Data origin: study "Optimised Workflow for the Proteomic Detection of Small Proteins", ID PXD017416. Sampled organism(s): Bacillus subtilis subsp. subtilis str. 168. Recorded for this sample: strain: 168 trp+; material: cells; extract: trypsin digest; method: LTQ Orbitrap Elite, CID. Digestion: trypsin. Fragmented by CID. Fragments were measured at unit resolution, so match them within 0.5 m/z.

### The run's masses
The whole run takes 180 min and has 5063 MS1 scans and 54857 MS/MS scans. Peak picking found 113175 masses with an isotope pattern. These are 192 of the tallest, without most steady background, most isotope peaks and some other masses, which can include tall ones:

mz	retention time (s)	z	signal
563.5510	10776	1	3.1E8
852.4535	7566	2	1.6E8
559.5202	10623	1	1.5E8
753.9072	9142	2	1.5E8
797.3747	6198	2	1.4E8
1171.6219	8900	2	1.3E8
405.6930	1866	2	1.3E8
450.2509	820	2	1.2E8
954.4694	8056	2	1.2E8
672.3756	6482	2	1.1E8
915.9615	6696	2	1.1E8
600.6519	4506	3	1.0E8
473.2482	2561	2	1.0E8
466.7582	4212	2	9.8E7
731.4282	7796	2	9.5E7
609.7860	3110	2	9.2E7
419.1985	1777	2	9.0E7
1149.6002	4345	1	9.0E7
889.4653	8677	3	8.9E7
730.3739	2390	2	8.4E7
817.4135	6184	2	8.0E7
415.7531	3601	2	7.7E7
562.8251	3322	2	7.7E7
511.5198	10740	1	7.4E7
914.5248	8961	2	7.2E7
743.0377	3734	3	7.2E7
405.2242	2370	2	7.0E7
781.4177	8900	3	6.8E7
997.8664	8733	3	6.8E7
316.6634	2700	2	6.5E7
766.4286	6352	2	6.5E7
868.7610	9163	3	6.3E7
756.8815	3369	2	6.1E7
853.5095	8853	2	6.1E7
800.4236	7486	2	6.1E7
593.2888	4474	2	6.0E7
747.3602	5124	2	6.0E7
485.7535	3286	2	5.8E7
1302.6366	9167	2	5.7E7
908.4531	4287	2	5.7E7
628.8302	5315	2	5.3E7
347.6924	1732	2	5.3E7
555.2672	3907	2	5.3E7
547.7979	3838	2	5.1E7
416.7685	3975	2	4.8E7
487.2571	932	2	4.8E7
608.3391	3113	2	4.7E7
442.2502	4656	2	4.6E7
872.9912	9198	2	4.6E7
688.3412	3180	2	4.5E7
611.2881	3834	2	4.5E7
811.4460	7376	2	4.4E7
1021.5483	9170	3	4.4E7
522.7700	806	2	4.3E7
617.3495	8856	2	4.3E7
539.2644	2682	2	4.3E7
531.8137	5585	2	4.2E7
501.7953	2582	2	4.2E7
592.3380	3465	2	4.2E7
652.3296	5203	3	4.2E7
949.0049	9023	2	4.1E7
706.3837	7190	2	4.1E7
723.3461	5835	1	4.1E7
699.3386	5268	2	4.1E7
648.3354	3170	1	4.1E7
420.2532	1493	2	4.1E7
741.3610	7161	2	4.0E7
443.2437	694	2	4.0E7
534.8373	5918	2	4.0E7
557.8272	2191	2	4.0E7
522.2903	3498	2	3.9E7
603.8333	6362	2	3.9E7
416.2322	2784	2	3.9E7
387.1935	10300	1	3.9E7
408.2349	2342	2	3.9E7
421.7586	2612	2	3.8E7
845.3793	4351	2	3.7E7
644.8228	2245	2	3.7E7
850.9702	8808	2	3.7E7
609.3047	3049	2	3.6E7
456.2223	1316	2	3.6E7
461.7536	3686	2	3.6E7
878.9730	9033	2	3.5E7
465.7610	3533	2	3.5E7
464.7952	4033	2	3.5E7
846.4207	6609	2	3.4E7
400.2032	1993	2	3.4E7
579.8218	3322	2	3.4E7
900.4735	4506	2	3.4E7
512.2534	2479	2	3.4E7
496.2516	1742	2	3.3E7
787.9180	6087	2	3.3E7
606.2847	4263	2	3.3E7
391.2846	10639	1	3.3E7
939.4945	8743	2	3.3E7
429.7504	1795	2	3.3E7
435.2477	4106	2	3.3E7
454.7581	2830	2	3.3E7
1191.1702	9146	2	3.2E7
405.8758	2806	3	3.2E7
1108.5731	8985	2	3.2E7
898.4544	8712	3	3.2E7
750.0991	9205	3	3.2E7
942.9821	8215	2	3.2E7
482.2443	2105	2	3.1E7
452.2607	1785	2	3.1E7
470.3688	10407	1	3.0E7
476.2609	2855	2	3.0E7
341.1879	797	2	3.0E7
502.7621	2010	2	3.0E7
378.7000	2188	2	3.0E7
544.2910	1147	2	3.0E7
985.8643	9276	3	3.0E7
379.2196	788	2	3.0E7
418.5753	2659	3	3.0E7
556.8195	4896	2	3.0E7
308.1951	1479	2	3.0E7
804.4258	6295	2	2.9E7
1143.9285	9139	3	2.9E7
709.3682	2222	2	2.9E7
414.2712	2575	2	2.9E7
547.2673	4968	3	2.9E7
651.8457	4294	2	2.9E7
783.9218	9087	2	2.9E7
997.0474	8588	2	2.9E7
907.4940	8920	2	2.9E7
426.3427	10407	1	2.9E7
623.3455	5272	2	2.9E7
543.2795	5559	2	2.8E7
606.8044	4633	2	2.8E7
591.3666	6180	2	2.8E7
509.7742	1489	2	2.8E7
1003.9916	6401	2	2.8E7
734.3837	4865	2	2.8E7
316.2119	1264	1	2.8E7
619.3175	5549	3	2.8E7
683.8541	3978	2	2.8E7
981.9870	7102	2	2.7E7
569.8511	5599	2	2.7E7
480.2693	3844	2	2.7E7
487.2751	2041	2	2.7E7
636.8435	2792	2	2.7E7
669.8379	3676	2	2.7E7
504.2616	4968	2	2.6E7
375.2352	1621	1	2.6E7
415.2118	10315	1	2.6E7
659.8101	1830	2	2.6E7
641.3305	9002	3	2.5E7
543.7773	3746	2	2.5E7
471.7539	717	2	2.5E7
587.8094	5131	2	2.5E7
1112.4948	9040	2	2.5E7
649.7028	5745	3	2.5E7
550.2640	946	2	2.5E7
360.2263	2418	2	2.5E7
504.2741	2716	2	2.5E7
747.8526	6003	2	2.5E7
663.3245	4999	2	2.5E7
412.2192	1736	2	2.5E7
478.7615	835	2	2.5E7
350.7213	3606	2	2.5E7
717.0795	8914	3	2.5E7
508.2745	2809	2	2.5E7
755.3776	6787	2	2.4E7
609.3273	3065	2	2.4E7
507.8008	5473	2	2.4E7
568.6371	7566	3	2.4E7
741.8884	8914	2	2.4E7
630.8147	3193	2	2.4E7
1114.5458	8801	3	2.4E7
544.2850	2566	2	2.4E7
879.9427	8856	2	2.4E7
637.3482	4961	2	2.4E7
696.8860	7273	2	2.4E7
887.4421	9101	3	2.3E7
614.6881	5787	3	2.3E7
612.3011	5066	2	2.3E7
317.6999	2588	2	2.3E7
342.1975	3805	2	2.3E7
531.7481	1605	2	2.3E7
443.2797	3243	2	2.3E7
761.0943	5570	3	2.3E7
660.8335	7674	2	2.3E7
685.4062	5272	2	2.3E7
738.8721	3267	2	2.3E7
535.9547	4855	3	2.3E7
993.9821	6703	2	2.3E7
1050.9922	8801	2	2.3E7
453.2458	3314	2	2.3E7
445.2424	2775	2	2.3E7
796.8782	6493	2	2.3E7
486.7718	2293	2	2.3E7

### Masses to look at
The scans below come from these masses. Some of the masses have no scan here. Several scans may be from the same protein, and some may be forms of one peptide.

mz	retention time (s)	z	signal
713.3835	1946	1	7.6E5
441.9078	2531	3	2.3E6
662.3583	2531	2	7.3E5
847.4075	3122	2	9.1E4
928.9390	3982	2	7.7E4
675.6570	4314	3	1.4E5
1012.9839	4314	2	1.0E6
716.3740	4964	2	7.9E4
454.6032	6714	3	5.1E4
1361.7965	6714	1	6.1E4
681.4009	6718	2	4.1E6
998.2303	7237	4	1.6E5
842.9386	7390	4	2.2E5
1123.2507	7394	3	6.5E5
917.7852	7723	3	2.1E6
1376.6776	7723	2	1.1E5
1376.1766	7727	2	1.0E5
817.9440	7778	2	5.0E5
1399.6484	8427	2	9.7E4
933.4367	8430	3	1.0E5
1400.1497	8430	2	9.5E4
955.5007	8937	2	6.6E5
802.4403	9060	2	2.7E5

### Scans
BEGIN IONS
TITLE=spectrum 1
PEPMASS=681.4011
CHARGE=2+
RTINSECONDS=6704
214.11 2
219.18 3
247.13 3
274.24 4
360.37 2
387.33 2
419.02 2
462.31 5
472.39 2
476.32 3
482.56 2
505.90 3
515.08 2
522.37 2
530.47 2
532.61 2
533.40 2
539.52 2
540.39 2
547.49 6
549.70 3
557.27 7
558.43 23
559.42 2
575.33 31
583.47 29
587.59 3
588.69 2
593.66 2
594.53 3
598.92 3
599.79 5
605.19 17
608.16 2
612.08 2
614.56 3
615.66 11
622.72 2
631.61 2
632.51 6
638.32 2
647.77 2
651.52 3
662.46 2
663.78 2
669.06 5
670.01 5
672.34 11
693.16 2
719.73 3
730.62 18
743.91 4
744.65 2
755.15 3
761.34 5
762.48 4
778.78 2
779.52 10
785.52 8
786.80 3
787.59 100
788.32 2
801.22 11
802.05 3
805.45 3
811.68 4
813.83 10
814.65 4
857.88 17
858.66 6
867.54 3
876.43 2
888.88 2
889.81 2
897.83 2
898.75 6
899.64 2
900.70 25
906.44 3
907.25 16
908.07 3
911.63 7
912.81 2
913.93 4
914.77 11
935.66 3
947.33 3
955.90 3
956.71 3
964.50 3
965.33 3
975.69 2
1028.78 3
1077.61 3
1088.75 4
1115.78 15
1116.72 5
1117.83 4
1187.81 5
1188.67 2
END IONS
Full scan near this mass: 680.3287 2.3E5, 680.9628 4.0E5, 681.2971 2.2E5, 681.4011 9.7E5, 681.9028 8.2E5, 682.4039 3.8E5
Shortlist:
1. FVSQIGFPVIVR	99%
Fragment ions:
274.24,y2
387.33,y3
583.47,y5
730.62,y6
787.59,y7
900.70,y8
1028.78,y9
1115.78,y10
462.31,b4
575.33,b5
632.51,b6
779.52,b7
1088.75,b10
1187.81,b11
558.43,b5-NH3
219.18,a2
547.49,a5
672.34,parent-H2O++
559.42,b5-NH3 isotope
1116.72,y10 isotope
1188.67,b11 isotope

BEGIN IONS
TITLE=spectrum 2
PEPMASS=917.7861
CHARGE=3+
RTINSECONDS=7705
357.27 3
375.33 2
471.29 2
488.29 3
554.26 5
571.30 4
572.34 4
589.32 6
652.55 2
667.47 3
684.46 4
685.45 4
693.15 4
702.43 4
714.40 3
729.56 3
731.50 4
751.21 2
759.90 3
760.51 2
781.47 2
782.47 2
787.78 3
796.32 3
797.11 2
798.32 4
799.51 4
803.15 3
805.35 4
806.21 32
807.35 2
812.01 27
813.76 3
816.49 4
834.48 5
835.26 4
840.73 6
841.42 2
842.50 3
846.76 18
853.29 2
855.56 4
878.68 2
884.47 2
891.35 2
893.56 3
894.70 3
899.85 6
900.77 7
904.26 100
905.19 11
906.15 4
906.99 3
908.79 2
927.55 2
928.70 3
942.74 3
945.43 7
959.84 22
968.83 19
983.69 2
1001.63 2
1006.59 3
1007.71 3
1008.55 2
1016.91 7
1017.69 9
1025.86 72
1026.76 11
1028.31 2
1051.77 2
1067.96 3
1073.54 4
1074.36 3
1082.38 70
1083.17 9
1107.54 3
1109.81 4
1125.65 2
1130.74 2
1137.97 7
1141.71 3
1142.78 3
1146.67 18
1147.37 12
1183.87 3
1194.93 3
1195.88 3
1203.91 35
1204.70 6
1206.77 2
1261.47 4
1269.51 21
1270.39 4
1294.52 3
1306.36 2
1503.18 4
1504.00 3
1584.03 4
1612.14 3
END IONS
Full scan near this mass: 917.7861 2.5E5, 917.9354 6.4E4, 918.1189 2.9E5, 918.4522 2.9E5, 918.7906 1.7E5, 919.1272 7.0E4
Shortlist:
1. TLMNELNEPVPESEIIHSLEEAEK	99%
Fragment ions:
805.35,y7
806.21,y14++
855.56,y15++
904.26,y16++
968.83,y17++
1025.86,y18++
1082.38,y19++
1146.67,y20++
1203.91,y21++
1269.51,y22++
589.32,b5
702.43,b6
816.49,b7
945.43,b8
1017.69,b18++
846.76,y22+++ or y15-H2O++
959.84,y17-H2O++ or y17-NH3++

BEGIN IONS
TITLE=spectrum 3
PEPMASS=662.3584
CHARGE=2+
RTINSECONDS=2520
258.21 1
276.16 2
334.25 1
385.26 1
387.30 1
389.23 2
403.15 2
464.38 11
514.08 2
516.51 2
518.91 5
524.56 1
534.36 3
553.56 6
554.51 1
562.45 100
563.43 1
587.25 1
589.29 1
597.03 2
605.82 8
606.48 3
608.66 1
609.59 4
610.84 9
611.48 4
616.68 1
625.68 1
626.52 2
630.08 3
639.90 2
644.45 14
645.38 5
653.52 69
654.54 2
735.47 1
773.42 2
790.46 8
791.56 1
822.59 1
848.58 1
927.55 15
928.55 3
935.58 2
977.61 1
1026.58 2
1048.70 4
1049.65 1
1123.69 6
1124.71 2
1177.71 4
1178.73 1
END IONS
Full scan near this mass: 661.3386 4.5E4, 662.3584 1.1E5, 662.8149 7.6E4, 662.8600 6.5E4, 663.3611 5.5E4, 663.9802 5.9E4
Shortlist:
1. LSPVHQC[+57.0215]LLEK	99%
Fragment ions:
790.46,y6
927.55,y7
464.38,y7++
1123.69,y9
562.45,y9++
605.82,y10++
534.36,b5
935.58,b8
1048.70,b9
1177.71,b10
553.56,y9-H2O++
644.45,b6-H2O or y5-H2O
653.52,parent-H2O++
791.56,y6 isotope
928.55,y7 isotope
1049.65,b9 isotope
1124.71,y9 isotope
1178.73,b10 isotope

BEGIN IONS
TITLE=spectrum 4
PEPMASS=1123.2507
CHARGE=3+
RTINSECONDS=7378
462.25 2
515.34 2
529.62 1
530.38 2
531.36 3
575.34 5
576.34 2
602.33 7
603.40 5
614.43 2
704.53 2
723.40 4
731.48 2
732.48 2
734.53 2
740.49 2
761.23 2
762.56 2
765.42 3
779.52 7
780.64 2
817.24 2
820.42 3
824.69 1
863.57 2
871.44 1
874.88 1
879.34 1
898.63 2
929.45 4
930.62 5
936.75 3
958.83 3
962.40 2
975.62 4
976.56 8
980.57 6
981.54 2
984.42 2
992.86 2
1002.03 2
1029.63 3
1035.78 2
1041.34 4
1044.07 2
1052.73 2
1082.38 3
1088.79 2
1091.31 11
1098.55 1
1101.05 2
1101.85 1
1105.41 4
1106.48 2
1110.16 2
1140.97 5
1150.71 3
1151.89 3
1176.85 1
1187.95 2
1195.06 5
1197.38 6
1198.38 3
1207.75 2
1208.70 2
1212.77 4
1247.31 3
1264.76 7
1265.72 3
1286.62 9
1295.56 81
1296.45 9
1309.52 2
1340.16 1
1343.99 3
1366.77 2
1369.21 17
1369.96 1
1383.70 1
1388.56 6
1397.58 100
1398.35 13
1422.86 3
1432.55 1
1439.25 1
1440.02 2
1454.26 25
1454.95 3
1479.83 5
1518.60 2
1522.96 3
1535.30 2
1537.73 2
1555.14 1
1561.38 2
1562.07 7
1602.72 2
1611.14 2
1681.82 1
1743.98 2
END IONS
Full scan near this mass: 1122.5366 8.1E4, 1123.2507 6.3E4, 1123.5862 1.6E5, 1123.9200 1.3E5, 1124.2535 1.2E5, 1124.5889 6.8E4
Shortlist:
1. FVSQIGFPVIVRPAYTLGGTGGGIC[+57.0215]SNETELK	99%
Fragment ions:
820.42,y7
980.57,y8
1150.71,y10
1207.75,y11
1264.76,y12
1479.83,y15
1091.31,y21++
1197.38,y23++
1295.56,y25++
1397.58,y27++
575.34,b5
779.52,b7
975.62,b9
1343.99,b12
1052.73,b20++
762.56,b7-NH3
1286.62,y25-H2O++ or y25-NH3++
576.34,b5 isotope
780.64,b7 isotope
981.54,y8 isotope
1208.70,y11 isotope

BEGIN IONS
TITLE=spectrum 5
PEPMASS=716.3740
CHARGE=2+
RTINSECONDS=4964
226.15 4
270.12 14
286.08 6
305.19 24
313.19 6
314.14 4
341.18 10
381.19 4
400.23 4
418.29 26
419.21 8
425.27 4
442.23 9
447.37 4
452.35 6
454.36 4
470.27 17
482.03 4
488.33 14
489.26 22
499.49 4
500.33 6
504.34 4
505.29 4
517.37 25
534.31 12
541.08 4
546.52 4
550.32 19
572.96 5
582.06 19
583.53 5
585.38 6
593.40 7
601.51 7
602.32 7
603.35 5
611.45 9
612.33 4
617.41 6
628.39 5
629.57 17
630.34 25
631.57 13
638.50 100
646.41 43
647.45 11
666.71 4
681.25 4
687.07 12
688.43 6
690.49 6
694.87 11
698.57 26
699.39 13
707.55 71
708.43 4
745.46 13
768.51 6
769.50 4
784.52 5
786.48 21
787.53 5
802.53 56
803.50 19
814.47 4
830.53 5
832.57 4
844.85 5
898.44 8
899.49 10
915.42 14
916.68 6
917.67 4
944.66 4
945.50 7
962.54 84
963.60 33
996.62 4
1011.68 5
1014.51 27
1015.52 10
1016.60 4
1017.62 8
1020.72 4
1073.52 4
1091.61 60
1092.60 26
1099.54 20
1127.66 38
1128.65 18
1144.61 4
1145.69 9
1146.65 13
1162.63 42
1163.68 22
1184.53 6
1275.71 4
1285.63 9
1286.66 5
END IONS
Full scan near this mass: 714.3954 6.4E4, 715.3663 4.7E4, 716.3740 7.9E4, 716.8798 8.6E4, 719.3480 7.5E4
Shortlist:
1. GVLAEC[+57.0215]GVEVLGTK	90%
Fragment ions:
305.19,y3
418.29,y4
517.37,y5
646.41,y6
745.46,y7
802.53,y8
962.54,y9
1091.61,y10
1162.63,y11
582.06,y11++
1275.71,y12
638.50,y12++
270.12,b3
341.18,b4
470.27,b5
630.34,b6
786.48,b8
915.42,b9
1014.51,b10
1127.66,b11
1285.63,b13
400.23,y4-H2O
500.33,y5-NH3
628.39,y6-H2O
784.52,y8-H2O
945.50,y9-NH3
1073.52,y10-H2O
1144.61,y11-H2O
452.35,b5-H2O
768.51,b8-H2O
996.62,b10-H2O
313.19,a4
442.23,a5
602.32,a6
707.55,parent-H2O++
419.21,y4 isotope
647.45,y6 isotope
787.53,b8 isotope
803.50,y8 isotope
963.60,y9 isotope
1015.52,b10 isotope
1092.60,y10 isotope
1128.65,b11 isotope
1163.68,y11 isotope
1286.66,b13 isotope

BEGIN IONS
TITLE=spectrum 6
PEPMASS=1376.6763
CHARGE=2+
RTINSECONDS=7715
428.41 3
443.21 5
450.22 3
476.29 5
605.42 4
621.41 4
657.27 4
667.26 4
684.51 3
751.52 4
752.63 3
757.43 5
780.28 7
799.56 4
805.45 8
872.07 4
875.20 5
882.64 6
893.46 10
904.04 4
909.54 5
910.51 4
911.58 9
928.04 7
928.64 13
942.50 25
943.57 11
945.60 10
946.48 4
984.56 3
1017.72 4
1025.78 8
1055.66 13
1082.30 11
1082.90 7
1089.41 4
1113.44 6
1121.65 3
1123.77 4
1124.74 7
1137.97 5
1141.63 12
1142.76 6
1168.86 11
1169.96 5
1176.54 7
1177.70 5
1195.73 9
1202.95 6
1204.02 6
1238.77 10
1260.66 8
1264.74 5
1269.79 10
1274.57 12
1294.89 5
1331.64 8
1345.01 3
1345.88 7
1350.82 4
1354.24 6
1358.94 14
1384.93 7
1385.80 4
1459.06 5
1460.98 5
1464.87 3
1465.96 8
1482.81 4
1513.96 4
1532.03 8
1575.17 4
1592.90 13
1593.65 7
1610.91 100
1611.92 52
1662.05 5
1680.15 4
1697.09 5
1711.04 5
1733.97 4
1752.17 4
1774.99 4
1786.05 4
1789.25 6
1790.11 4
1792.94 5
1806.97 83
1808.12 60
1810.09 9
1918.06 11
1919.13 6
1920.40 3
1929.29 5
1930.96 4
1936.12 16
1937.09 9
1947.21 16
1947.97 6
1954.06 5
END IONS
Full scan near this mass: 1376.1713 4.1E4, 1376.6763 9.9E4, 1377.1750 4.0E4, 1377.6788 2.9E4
Shortlist:
1. TLMNELNEPVPESEIIHSLEEAEK isolated at M+1	98%
Fragment ions:
476.29,y4
605.42,y5
805.45,y7
942.50,y8
1055.66,y9
1168.86,y10
1384.93,y12
1513.96,y13
1610.91,y14
1806.97,y16
1936.12,y17
1082.30,y19++
945.60,b8
1141.63,b10
1238.77,b11
1697.09,b15
1810.09,b16
1947.21,b17
1592.90,y14-H2O
1918.06,y17-H2O
443.21,b4-NH3
684.51,b6-H2O
799.56,b7-NH3
928.64,b8-NH3
1123.77,b10-H2O
1124.74,b10-NH3
1350.82,b12-NH3
1792.94,b16-NH3
943.57,y8 isotope
946.48,b8 isotope
1142.76,b10 isotope
1169.96,y10 isotope
1385.80,y12 isotope
1611.92,y14 isotope
1808.12,y16 isotope
1937.09,y17 isotope

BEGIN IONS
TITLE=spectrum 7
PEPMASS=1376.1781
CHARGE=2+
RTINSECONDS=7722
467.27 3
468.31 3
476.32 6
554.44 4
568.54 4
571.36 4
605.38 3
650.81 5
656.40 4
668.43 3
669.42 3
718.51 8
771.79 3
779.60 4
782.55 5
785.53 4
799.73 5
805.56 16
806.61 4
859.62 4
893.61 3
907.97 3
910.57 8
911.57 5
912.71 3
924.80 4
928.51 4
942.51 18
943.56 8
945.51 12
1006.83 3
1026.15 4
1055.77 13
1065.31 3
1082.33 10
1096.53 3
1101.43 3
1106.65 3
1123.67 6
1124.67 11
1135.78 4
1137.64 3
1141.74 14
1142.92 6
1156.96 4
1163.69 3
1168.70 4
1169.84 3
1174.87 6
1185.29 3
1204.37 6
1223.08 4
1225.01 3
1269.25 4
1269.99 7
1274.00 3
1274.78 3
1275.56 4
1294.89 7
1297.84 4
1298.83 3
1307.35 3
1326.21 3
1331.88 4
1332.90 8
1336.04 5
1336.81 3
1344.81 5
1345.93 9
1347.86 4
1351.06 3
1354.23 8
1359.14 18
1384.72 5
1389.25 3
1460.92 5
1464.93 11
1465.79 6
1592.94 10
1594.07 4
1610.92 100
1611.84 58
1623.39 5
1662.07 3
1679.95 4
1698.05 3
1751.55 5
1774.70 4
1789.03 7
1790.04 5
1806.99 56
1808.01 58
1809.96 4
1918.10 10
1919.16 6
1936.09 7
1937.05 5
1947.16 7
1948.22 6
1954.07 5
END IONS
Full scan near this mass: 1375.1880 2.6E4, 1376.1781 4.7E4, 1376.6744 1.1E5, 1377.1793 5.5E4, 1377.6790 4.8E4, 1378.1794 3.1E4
The same neutral mass as scan 2, at another charge and at about the same time. Recurring here: that scan's b8, y7, y19++ and y22++.
Shortlist:
1. TLMNELNEPVPESEIIHSLEEAEK	99%
Fragment ions:
476.32,y4
605.38,y5
718.51,y6
805.56,y7
942.51,y8
1055.77,y9
1168.70,y10
1297.84,y11
1610.92,y14
1806.99,y16
1936.09,y17
1082.33,y19++
1269.25,y22++
945.51,b8
1141.74,b10
1809.96,b16
1947.16,b17
1592.94,y14-H2O
1789.03,y16-H2O
1918.10,y17-H2O
571.36,b5-H2O
928.51,b8-NH3
1123.67,b10-H2O
1124.67,b10-NH3
1679.95,b15-NH3
806.61,y7 isotope
943.56,y8 isotope
1142.92,b10 isotope
1169.84,y10 isotope
1298.83,y11 isotope
1594.07,y14-H2O isotope
1611.84,y14 isotope
1808.01,y16 isotope
1919.16,y17-H2O isotope
1937.05,y17 isotope
1948.22,b17 isotope

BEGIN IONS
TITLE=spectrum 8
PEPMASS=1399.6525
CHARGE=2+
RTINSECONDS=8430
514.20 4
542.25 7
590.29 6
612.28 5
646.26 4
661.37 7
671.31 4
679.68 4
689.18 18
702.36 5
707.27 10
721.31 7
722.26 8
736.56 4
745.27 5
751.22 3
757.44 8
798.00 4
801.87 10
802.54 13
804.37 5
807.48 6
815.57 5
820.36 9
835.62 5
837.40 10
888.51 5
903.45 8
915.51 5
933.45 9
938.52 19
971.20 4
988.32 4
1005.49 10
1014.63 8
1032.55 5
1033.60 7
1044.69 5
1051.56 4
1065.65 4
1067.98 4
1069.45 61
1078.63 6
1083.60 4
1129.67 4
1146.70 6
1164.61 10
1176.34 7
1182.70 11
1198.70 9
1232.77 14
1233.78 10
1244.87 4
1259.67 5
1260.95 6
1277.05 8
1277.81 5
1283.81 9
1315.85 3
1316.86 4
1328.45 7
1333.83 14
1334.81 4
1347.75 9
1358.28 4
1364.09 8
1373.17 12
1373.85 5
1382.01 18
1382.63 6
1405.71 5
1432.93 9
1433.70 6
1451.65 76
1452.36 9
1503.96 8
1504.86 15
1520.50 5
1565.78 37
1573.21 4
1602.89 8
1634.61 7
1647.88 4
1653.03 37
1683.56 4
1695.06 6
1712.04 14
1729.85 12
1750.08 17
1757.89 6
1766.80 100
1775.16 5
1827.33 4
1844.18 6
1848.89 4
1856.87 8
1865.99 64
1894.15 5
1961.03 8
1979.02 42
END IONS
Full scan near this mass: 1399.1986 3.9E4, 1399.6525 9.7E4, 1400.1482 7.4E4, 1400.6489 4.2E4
Shortlist:
1. EEGYEVILVNSNPATIMTDTEMADR	99%
Fragment ions:
722.26,y6
837.40,y7
938.52,y8
1069.45,y9
1182.70,y10
1283.81,y11
1451.65,y13
1565.78,y14
1653.03,y15
1766.80,y16
1865.99,y17
1979.02,y18
707.27,b6
820.36,b7
933.45,b8
1032.55,b9
1146.70,b10
1347.75,b12
1729.85,b16
1051.56,y9-H2O
1164.61,y10-H2O
1848.89,y17-NH3
1961.03,y18-H2O
590.29,b5-H2O
689.18,b6-H2O
802.54,b7-H2O
915.51,b8-H2O
1014.63,b9-H2O
1129.67,b10-NH3
1712.04,b16-H2O

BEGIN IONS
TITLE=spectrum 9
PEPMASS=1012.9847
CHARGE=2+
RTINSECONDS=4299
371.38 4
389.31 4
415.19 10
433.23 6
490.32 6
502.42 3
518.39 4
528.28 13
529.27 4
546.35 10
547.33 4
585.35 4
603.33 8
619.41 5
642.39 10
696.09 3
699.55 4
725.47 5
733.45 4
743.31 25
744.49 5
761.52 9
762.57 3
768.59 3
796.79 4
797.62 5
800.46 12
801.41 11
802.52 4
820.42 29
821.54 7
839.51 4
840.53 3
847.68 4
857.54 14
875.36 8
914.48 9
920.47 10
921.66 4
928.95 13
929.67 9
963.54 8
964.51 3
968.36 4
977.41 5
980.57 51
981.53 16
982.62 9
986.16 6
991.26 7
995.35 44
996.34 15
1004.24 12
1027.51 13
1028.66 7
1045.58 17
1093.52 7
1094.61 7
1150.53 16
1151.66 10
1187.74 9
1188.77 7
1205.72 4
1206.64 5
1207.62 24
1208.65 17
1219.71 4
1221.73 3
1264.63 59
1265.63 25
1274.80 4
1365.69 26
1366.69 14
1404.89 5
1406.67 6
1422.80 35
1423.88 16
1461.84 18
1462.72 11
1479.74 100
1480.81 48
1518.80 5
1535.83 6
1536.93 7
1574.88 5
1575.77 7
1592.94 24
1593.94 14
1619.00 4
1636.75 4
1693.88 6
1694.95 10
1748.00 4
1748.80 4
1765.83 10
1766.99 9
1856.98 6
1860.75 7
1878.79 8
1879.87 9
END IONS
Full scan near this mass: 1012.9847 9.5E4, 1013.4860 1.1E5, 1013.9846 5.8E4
Relative to scan 4, the neutral mass is about 1342.78 Da lighter. Shared peaks include scan 4's y7, y8, y10, y11, y12 and y15.
Shortlist:
1. PAYTLGGTGGGIC[+57.0215]SNETELK	95%
Fragment ions:
389.31,y3
490.32,y4
619.41,y5
820.42,y7
980.57,y8
1093.52,y9
1150.53,y10
1207.62,y11
1264.63,y12
1365.69,y13
1422.80,y14
1479.74,y15
1592.94,y16
1693.88,y17
1856.98,y18
928.95,y18++
433.23,b4
546.35,b5
603.33,b6
761.52,b8
875.36,b10
1045.58,b12
1205.72,b13
1406.67,b15
1535.83,b16
1636.75,b17
1765.83,b18
1878.79,b19
371.38,y3-H2O
963.54,y8-NH3
1574.88,y16-H2O
1575.77,y16-NH3
415.19,b4-H2O
528.28,b5-H2O
585.35,b6-H2O
642.39,b7-H2O
743.31,b8-H2O
800.46,b9-H2O
857.54,b10-H2O
914.48,b11-H2O
1027.51,b12-H2O
1518.80,b16-NH3
1748.80,b18-NH3
518.39,a5
1004.24,parent-H2O++
529.27,b5-H2O isotope
547.33,b5 isotope
744.49,b8-H2O isotope
762.57,b8 isotope
821.54,y7 isotope
981.53,y8 isotope
1028.66,b12-H2O isotope
1151.66,y10 isotope
1208.65,y11 isotope
1265.63,y12 isotope
1366.69,y13 isotope
1423.88,y14 isotope
1480.81,y15 isotope
1536.93,b16 isotope
1593.94,y16 isotope
1766.99,b18 isotope
1879.87,b19 isotope

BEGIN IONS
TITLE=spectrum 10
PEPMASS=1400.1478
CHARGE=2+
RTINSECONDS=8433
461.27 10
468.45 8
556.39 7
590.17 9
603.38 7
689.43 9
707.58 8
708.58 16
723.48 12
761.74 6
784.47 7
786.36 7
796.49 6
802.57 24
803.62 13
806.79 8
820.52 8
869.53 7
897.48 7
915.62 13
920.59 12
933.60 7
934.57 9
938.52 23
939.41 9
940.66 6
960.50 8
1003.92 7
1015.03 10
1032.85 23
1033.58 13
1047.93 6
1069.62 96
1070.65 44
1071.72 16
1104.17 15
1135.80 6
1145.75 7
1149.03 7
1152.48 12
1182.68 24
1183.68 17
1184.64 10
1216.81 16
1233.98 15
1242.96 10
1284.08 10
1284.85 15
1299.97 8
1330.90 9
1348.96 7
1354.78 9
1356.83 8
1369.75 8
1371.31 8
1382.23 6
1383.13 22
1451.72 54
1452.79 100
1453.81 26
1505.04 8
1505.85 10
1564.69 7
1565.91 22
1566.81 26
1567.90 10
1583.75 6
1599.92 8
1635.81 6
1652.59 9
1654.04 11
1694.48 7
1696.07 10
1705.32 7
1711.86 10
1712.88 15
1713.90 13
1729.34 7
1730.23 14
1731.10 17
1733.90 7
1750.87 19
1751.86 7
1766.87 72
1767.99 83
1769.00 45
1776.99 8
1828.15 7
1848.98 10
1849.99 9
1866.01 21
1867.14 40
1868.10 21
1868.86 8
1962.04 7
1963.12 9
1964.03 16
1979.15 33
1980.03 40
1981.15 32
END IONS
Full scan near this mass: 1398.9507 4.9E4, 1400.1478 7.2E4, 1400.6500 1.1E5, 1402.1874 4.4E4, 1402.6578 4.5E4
Shortlist:
1. EEGYEVILVNSNPATIMTDTEMADR isolated at M+1	55%
2. EEGYEVILVNSN[+0.9840]PATIMTDTEMADR	30%
3. EEGYEVILVN[+0.9840]SNPATIMTDTEMADR	15%
The 1 Da shift has two readings: isotope or deamidation.
Fragment ions under the best match:
938.52,y8
1069.62,y9
1182.68,y10
1354.78,y12
1451.72,y13
1565.91,y14
1766.87,y16
1866.01,y17
1979.15,y18
707.58,b6
933.60,b8
1032.85,b9
603.38,y5-H2O
920.59,y8-H2O
1635.81,y15-NH3
1848.98,y17-NH3
461.27,b4-H2O
590.17,b5-H2O
689.43,b6-H2O
802.57,b7-H2O
915.62,b8-H2O
1216.81,b11-NH3
1330.90,b12-NH3
1599.92,b15-NH3
1712.88,b16-NH3
803.62,b7-H2O isotope
939.41,y8 isotope
1070.65,y9 isotope
1183.68,y10 isotope
1566.81,y14 isotope
1713.90,b16-NH3 isotope
1767.99,y16 isotope
1849.99,y17-NH3 isotope
1980.03,y18 isotope

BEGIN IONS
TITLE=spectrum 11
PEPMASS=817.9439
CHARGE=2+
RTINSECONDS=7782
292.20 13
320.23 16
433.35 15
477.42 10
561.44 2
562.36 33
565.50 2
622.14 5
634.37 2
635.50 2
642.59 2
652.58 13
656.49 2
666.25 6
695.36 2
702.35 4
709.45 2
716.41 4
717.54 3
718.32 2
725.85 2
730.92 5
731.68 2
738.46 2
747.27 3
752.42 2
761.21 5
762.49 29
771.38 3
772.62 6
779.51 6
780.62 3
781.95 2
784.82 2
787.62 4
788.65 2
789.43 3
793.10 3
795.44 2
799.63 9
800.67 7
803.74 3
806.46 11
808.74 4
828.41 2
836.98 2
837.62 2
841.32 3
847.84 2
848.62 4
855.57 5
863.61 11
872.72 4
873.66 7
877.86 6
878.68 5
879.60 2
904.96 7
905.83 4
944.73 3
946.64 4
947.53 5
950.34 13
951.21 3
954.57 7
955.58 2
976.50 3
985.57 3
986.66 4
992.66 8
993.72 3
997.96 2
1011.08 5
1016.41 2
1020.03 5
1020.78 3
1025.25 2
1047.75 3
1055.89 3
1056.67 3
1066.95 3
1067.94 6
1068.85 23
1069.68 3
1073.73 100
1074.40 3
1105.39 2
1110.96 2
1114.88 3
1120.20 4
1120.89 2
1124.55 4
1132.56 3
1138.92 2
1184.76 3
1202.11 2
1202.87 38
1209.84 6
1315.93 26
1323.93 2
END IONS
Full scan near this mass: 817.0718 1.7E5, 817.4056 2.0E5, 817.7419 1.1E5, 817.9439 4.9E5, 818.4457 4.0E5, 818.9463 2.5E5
Shortlist:
1. [+57.0215]-VYIEPLTPEFLTR	70%
Fragment ions:
762.49,y6
863.61,y7
1073.73,y9
1202.87,y10
1315.93,y11
320.23,b2
433.35,b3
562.36,b4
772.62,b6
873.66,b7
1184.76,y10-H2O
855.57,b7-H2O
292.20,a2

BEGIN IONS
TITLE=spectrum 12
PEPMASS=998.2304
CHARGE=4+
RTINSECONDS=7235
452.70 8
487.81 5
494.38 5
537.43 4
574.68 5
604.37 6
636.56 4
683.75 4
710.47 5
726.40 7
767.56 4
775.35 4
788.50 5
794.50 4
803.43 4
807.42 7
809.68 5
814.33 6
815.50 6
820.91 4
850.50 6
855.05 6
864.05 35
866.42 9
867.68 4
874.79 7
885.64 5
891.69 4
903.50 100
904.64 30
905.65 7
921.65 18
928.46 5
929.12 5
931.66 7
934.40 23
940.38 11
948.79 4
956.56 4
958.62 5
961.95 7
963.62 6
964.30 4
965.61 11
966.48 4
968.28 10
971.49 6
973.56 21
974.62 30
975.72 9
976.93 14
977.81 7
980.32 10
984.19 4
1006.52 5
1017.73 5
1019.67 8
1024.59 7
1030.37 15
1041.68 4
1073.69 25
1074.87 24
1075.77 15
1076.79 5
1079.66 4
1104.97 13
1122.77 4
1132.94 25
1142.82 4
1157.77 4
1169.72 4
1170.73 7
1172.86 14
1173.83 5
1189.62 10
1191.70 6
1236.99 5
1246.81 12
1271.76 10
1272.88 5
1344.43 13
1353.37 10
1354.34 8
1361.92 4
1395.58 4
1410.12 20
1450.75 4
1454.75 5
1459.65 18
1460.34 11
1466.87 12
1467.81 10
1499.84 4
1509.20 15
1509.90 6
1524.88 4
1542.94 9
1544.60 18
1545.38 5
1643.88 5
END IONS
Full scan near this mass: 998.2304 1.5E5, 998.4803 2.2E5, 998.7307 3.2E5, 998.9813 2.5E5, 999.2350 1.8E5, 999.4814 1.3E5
Shortlist:
1. DSQDHAIVVC[+57.0215]NMENIDPVGIHTGDSIVVAPSQTLSDR	90%
Fragment ions:
903.50,y8
974.62,y9
1073.69,y10
537.43,y10++
1172.86,y11
948.79,y18++
976.93,y19++
1132.94,y22++
1189.62,y23++
767.56,b7
866.42,b8
965.61,b9
807.42,b14++
864.05,b15++
921.65,b16++
1019.67,b18++
1104.97,b20++
1353.37,b25++
1410.12,b26++
1459.65,b27++
973.56,b27+++
1509.20,b28++
1544.60,b29++
788.50,y7-H2O
885.64,y8-H2O
956.56,y9-H2O
968.28,y19-H2O++
1344.43,b25-H2O++
940.38,b26+++ or y18-NH3++
904.64,y8 isotope
966.48,b9 isotope
975.72,y9 isotope
1173.83,y11 isotope

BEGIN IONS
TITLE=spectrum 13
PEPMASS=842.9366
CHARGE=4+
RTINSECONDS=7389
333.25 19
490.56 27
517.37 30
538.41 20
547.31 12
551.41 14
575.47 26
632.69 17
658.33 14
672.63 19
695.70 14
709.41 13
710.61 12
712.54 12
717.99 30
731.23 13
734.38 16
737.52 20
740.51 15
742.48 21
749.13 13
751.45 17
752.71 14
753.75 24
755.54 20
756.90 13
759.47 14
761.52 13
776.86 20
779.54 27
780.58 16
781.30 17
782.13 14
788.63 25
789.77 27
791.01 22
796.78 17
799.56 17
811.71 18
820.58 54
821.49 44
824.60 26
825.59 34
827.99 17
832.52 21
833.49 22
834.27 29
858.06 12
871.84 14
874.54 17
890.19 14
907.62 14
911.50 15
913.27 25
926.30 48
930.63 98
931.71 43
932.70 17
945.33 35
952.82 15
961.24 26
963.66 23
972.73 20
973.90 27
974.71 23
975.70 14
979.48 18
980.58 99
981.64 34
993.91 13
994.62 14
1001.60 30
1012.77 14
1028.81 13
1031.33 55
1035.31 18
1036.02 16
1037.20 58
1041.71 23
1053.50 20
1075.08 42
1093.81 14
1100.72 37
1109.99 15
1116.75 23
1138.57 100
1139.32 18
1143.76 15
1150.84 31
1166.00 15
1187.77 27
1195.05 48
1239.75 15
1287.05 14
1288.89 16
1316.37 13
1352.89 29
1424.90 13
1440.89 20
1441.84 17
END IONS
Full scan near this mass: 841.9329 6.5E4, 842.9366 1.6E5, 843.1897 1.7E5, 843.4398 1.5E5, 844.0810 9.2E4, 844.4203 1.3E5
Relative to scan 4, this peptide measures about 0.99 Da heavier. Recurring here: scan 4's b5, b7, y7, y8 and y10.
Shortlist:
1. FVSQIGFPVIVR[+0.9840]PAYTLGGTGGGIC[+57.0215]SNETELK	80%
Fragment ions:
490.56,y4
820.58,y7
980.58,y8
1150.84,y10
575.47,b5
779.54,b7
1187.77,b11
1053.50,b20++
1138.57,b23++
1195.05,b24++
1424.90,b13-NH3
761.52,b7-H2O or y22+++
780.58,b7 isotope
981.64,y8 isotope

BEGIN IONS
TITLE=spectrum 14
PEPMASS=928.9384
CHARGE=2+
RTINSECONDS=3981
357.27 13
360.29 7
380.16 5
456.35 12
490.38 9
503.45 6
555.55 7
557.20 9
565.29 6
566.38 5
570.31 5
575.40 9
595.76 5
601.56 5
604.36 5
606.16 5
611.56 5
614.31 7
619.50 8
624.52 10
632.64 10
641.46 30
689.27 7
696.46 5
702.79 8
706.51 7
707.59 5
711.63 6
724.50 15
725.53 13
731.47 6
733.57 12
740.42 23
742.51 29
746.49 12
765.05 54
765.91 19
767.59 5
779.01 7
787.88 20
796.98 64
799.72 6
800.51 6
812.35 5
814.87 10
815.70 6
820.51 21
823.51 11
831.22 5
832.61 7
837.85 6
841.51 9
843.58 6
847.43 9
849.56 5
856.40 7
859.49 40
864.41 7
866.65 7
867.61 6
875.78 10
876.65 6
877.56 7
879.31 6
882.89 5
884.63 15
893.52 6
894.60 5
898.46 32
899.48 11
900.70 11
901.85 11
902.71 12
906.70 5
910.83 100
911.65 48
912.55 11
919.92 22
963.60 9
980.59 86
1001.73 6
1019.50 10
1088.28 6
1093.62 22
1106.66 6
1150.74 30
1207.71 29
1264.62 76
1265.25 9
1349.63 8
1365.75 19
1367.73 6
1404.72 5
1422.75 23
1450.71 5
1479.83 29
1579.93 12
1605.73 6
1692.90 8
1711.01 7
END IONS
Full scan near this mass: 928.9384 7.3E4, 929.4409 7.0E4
Relative to scan 9, the neutral mass is about 168.09 Da lighter. Recurring here: scan 9's y8, y9, y10, y11, y12, y13, y14 and y15. Moved by the same mass: scan 9's b12 to 877.56 (b10 here), b16 to 1367.73 (b14 here), b19 to 1711.01 (b17 here).
Shortlist:
1. YTLGGTGGGIC[+57.0215]SNETELK	99%
Fragment ions:
490.38,y4
619.50,y5
733.57,y6
820.51,y7
980.59,y8
1093.62,y9
1150.74,y10
1207.71,y11
604.36,y11++
1264.62,y12
1365.75,y13
1422.75,y14
1479.83,y15
740.42,y15++
796.98,y16++
847.43,y17++
877.56,b10
1367.73,b14
1711.01,b17
963.60,y8-NH3
1404.72,y14-H2O
360.29,b3-H2O
575.40,b6-H2O
746.49,b9-H2O
859.49,b10-H2O
1019.50,b11-H2O
1106.66,b12-H2O
1349.63,b14-H2O
1450.71,b15-H2O
1692.90,b17-H2O
849.56,a10
919.92,parent-H2O++

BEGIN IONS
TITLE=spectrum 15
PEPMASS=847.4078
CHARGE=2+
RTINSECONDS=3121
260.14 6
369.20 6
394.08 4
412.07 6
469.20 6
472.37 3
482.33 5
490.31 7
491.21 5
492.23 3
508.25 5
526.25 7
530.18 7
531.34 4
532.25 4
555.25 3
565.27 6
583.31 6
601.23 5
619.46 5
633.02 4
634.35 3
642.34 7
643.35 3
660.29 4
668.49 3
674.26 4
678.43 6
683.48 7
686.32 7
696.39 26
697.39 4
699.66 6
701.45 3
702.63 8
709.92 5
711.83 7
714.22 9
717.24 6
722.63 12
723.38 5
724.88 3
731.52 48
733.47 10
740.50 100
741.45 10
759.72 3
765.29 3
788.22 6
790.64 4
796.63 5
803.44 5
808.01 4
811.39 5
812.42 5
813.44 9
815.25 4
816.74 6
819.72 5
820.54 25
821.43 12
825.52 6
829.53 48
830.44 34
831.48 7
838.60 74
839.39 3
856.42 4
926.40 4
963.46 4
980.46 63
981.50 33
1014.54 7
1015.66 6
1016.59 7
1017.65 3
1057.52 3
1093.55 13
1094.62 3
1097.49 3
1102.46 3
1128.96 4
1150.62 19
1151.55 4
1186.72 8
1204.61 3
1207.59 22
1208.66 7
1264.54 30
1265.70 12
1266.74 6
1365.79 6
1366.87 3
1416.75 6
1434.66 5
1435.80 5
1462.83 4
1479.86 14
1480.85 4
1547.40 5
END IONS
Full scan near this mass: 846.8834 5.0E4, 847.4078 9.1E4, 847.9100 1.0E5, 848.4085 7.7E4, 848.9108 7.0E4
Against scan 14, this peptide measures about 163.06 Da lighter. The peaks in common include scan 14's y8, y9, y10, y11, y12, y13, y15 and y15++. Shifted by that mass: scan 14's b10 to 714.22 (b9 here), b14 to 1204.61 (b13 here).
Shortlist:
1. TLGGTGGGIC[+57.0215]SNETELK	99%
Fragment ions:
260.14,y2
490.31,y4
619.46,y5
733.47,y6
820.54,y7
980.46,y8
1093.55,y9
1150.62,y10
1207.59,y11
1264.54,y12
1365.79,y13
1479.86,y15
740.50,y15++
714.22,b9
1204.61,b13
1434.66,b15
472.37,y4-H2O
803.44,y7-NH3
963.46,y8-NH3
731.52,y15-H2O++
469.20,b6-H2O
526.25,b7-H2O
583.31,b8-H2O
696.39,b9-H2O
856.42,b10-H2O
1057.52,b12-H2O
1416.75,b15-H2O
838.60,parent-H2O++
697.39,b9-H2O isotope
821.43,y7 isotope
981.50,y8 isotope
1094.62,y9 isotope
1151.55,y10 isotope
1208.66,y11 isotope
1265.70,y12 isotope
1366.87,y13 isotope
1435.80,b15 isotope
1480.85,y15 isotope

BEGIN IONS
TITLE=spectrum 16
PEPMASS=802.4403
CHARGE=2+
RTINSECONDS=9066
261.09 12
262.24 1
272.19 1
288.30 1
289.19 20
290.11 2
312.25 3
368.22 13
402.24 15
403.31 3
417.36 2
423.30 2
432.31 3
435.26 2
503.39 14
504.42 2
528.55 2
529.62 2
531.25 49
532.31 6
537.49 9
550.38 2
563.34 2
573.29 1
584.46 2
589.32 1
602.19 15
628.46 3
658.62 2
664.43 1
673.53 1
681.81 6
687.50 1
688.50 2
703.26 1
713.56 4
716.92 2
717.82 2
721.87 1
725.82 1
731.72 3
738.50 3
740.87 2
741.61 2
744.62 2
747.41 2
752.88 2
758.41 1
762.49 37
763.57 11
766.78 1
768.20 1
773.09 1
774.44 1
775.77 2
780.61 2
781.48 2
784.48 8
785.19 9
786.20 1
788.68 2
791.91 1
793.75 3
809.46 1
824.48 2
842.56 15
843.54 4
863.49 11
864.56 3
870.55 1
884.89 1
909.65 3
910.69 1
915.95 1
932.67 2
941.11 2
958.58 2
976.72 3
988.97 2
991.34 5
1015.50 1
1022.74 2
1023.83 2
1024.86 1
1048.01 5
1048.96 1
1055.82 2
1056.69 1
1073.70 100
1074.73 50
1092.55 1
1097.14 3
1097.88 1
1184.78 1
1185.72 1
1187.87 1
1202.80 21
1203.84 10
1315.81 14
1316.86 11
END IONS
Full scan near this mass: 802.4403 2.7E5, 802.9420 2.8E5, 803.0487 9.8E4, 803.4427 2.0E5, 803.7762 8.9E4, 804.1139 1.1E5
Shortlist:
1. [+26.0157]-VYIEPLTPEFLTR	85%
Fragment ions:
762.49,y6
863.49,y7
432.31,y7++
976.72,y8
1073.70,y9
537.49,y9++
1202.80,y10
602.19,y10++
1315.81,y11
289.19,b2
402.24,b3
531.25,b4
628.46,b5
741.61,b6
842.56,b7
423.30,y7-H2O++
261.09,a2
503.39,a4
713.56,a6
403.31,b3 isotope
532.31,b4 isotope
763.57,y6 isotope
843.54,b7 isotope
864.56,y7 isotope
1074.73,y9 isotope
1203.84,y10 isotope
1316.86,y11 isotope

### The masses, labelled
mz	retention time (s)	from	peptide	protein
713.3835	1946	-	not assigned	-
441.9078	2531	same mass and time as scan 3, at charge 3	LSPVHQC[+57.0215]LLEK	pyrAB
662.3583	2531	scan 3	LSPVHQC[+57.0215]LLEK	pyrAB
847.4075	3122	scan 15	TLGGTGGGIC[+57.0215]SNETELK	pyrAB
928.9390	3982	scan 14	YTLGGTGGGIC[+57.0215]SNETELK	pyrAB
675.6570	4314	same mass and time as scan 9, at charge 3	PAYTLGGTGGGIC[+57.0215]SNETELK	pyrAB
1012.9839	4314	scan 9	PAYTLGGTGGGIC[+57.0215]SNETELK	pyrAB
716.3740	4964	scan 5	GVLAEC[+57.0215]GVEVLGTK	pyrAB
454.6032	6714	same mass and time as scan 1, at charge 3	FVSQIGFPVIVR	pyrAB
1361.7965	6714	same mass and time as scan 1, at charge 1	FVSQIGFPVIVR	pyrAB
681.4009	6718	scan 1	FVSQIGFPVIVR	pyrAB
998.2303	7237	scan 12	DSQDHAIVVC[+57.0215]NMENIDPVGIHTGDSIVVAPSQTLSDR	pyrAB
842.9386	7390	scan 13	FVSQIGFPVIVR[+0.9840]PAYTLGGTGGGIC[+57.0215]SNETELK (uncertain)	pyrAB, if the peptide is right
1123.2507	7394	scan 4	FVSQIGFPVIVRPAYTLGGTGGGIC[+57.0215]SNETELK	pyrAB
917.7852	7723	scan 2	TLMNELNEPVPESEIIHSLEEAEK	pyrAB
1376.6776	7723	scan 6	TLMNELNEPVPESEIIHSLEEAEK isolated at M+1	pyrAB
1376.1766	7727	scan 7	TLMNELNEPVPESEIIHSLEEAEK	pyrAB
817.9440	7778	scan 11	[+57.0215]-VYIEPLTPEFLTR (uncertain)	pyrAB, if the peptide is right
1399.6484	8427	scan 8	EEGYEVILVNSNPATIMTDTEMADR	pyrAB
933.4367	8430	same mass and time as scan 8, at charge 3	EEGYEVILVNSNPATIMTDTEMADR	pyrAB
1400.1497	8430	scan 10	EEGYEVILVNSNPATIMTDTEMADR isolated at M+1 (uncertain)	pyrAB
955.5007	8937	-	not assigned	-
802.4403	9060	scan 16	[+26.0157]-VYIEPLTPEFLTR	pyrAB

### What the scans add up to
- Scans 1, 2, 3, 4, 5, 6, 7, 8, 9, 10, 12, 14, 15 and 16: 11 peptides of Carbamoyl phosphate synthase pyrimidine-specific large chain (pyrAB, P25994). These scans cover residues 39-76, 106-119, 134-189, 198-208 and 223-259 of its 1071 residues. Scans 11 and 13 may belong here too.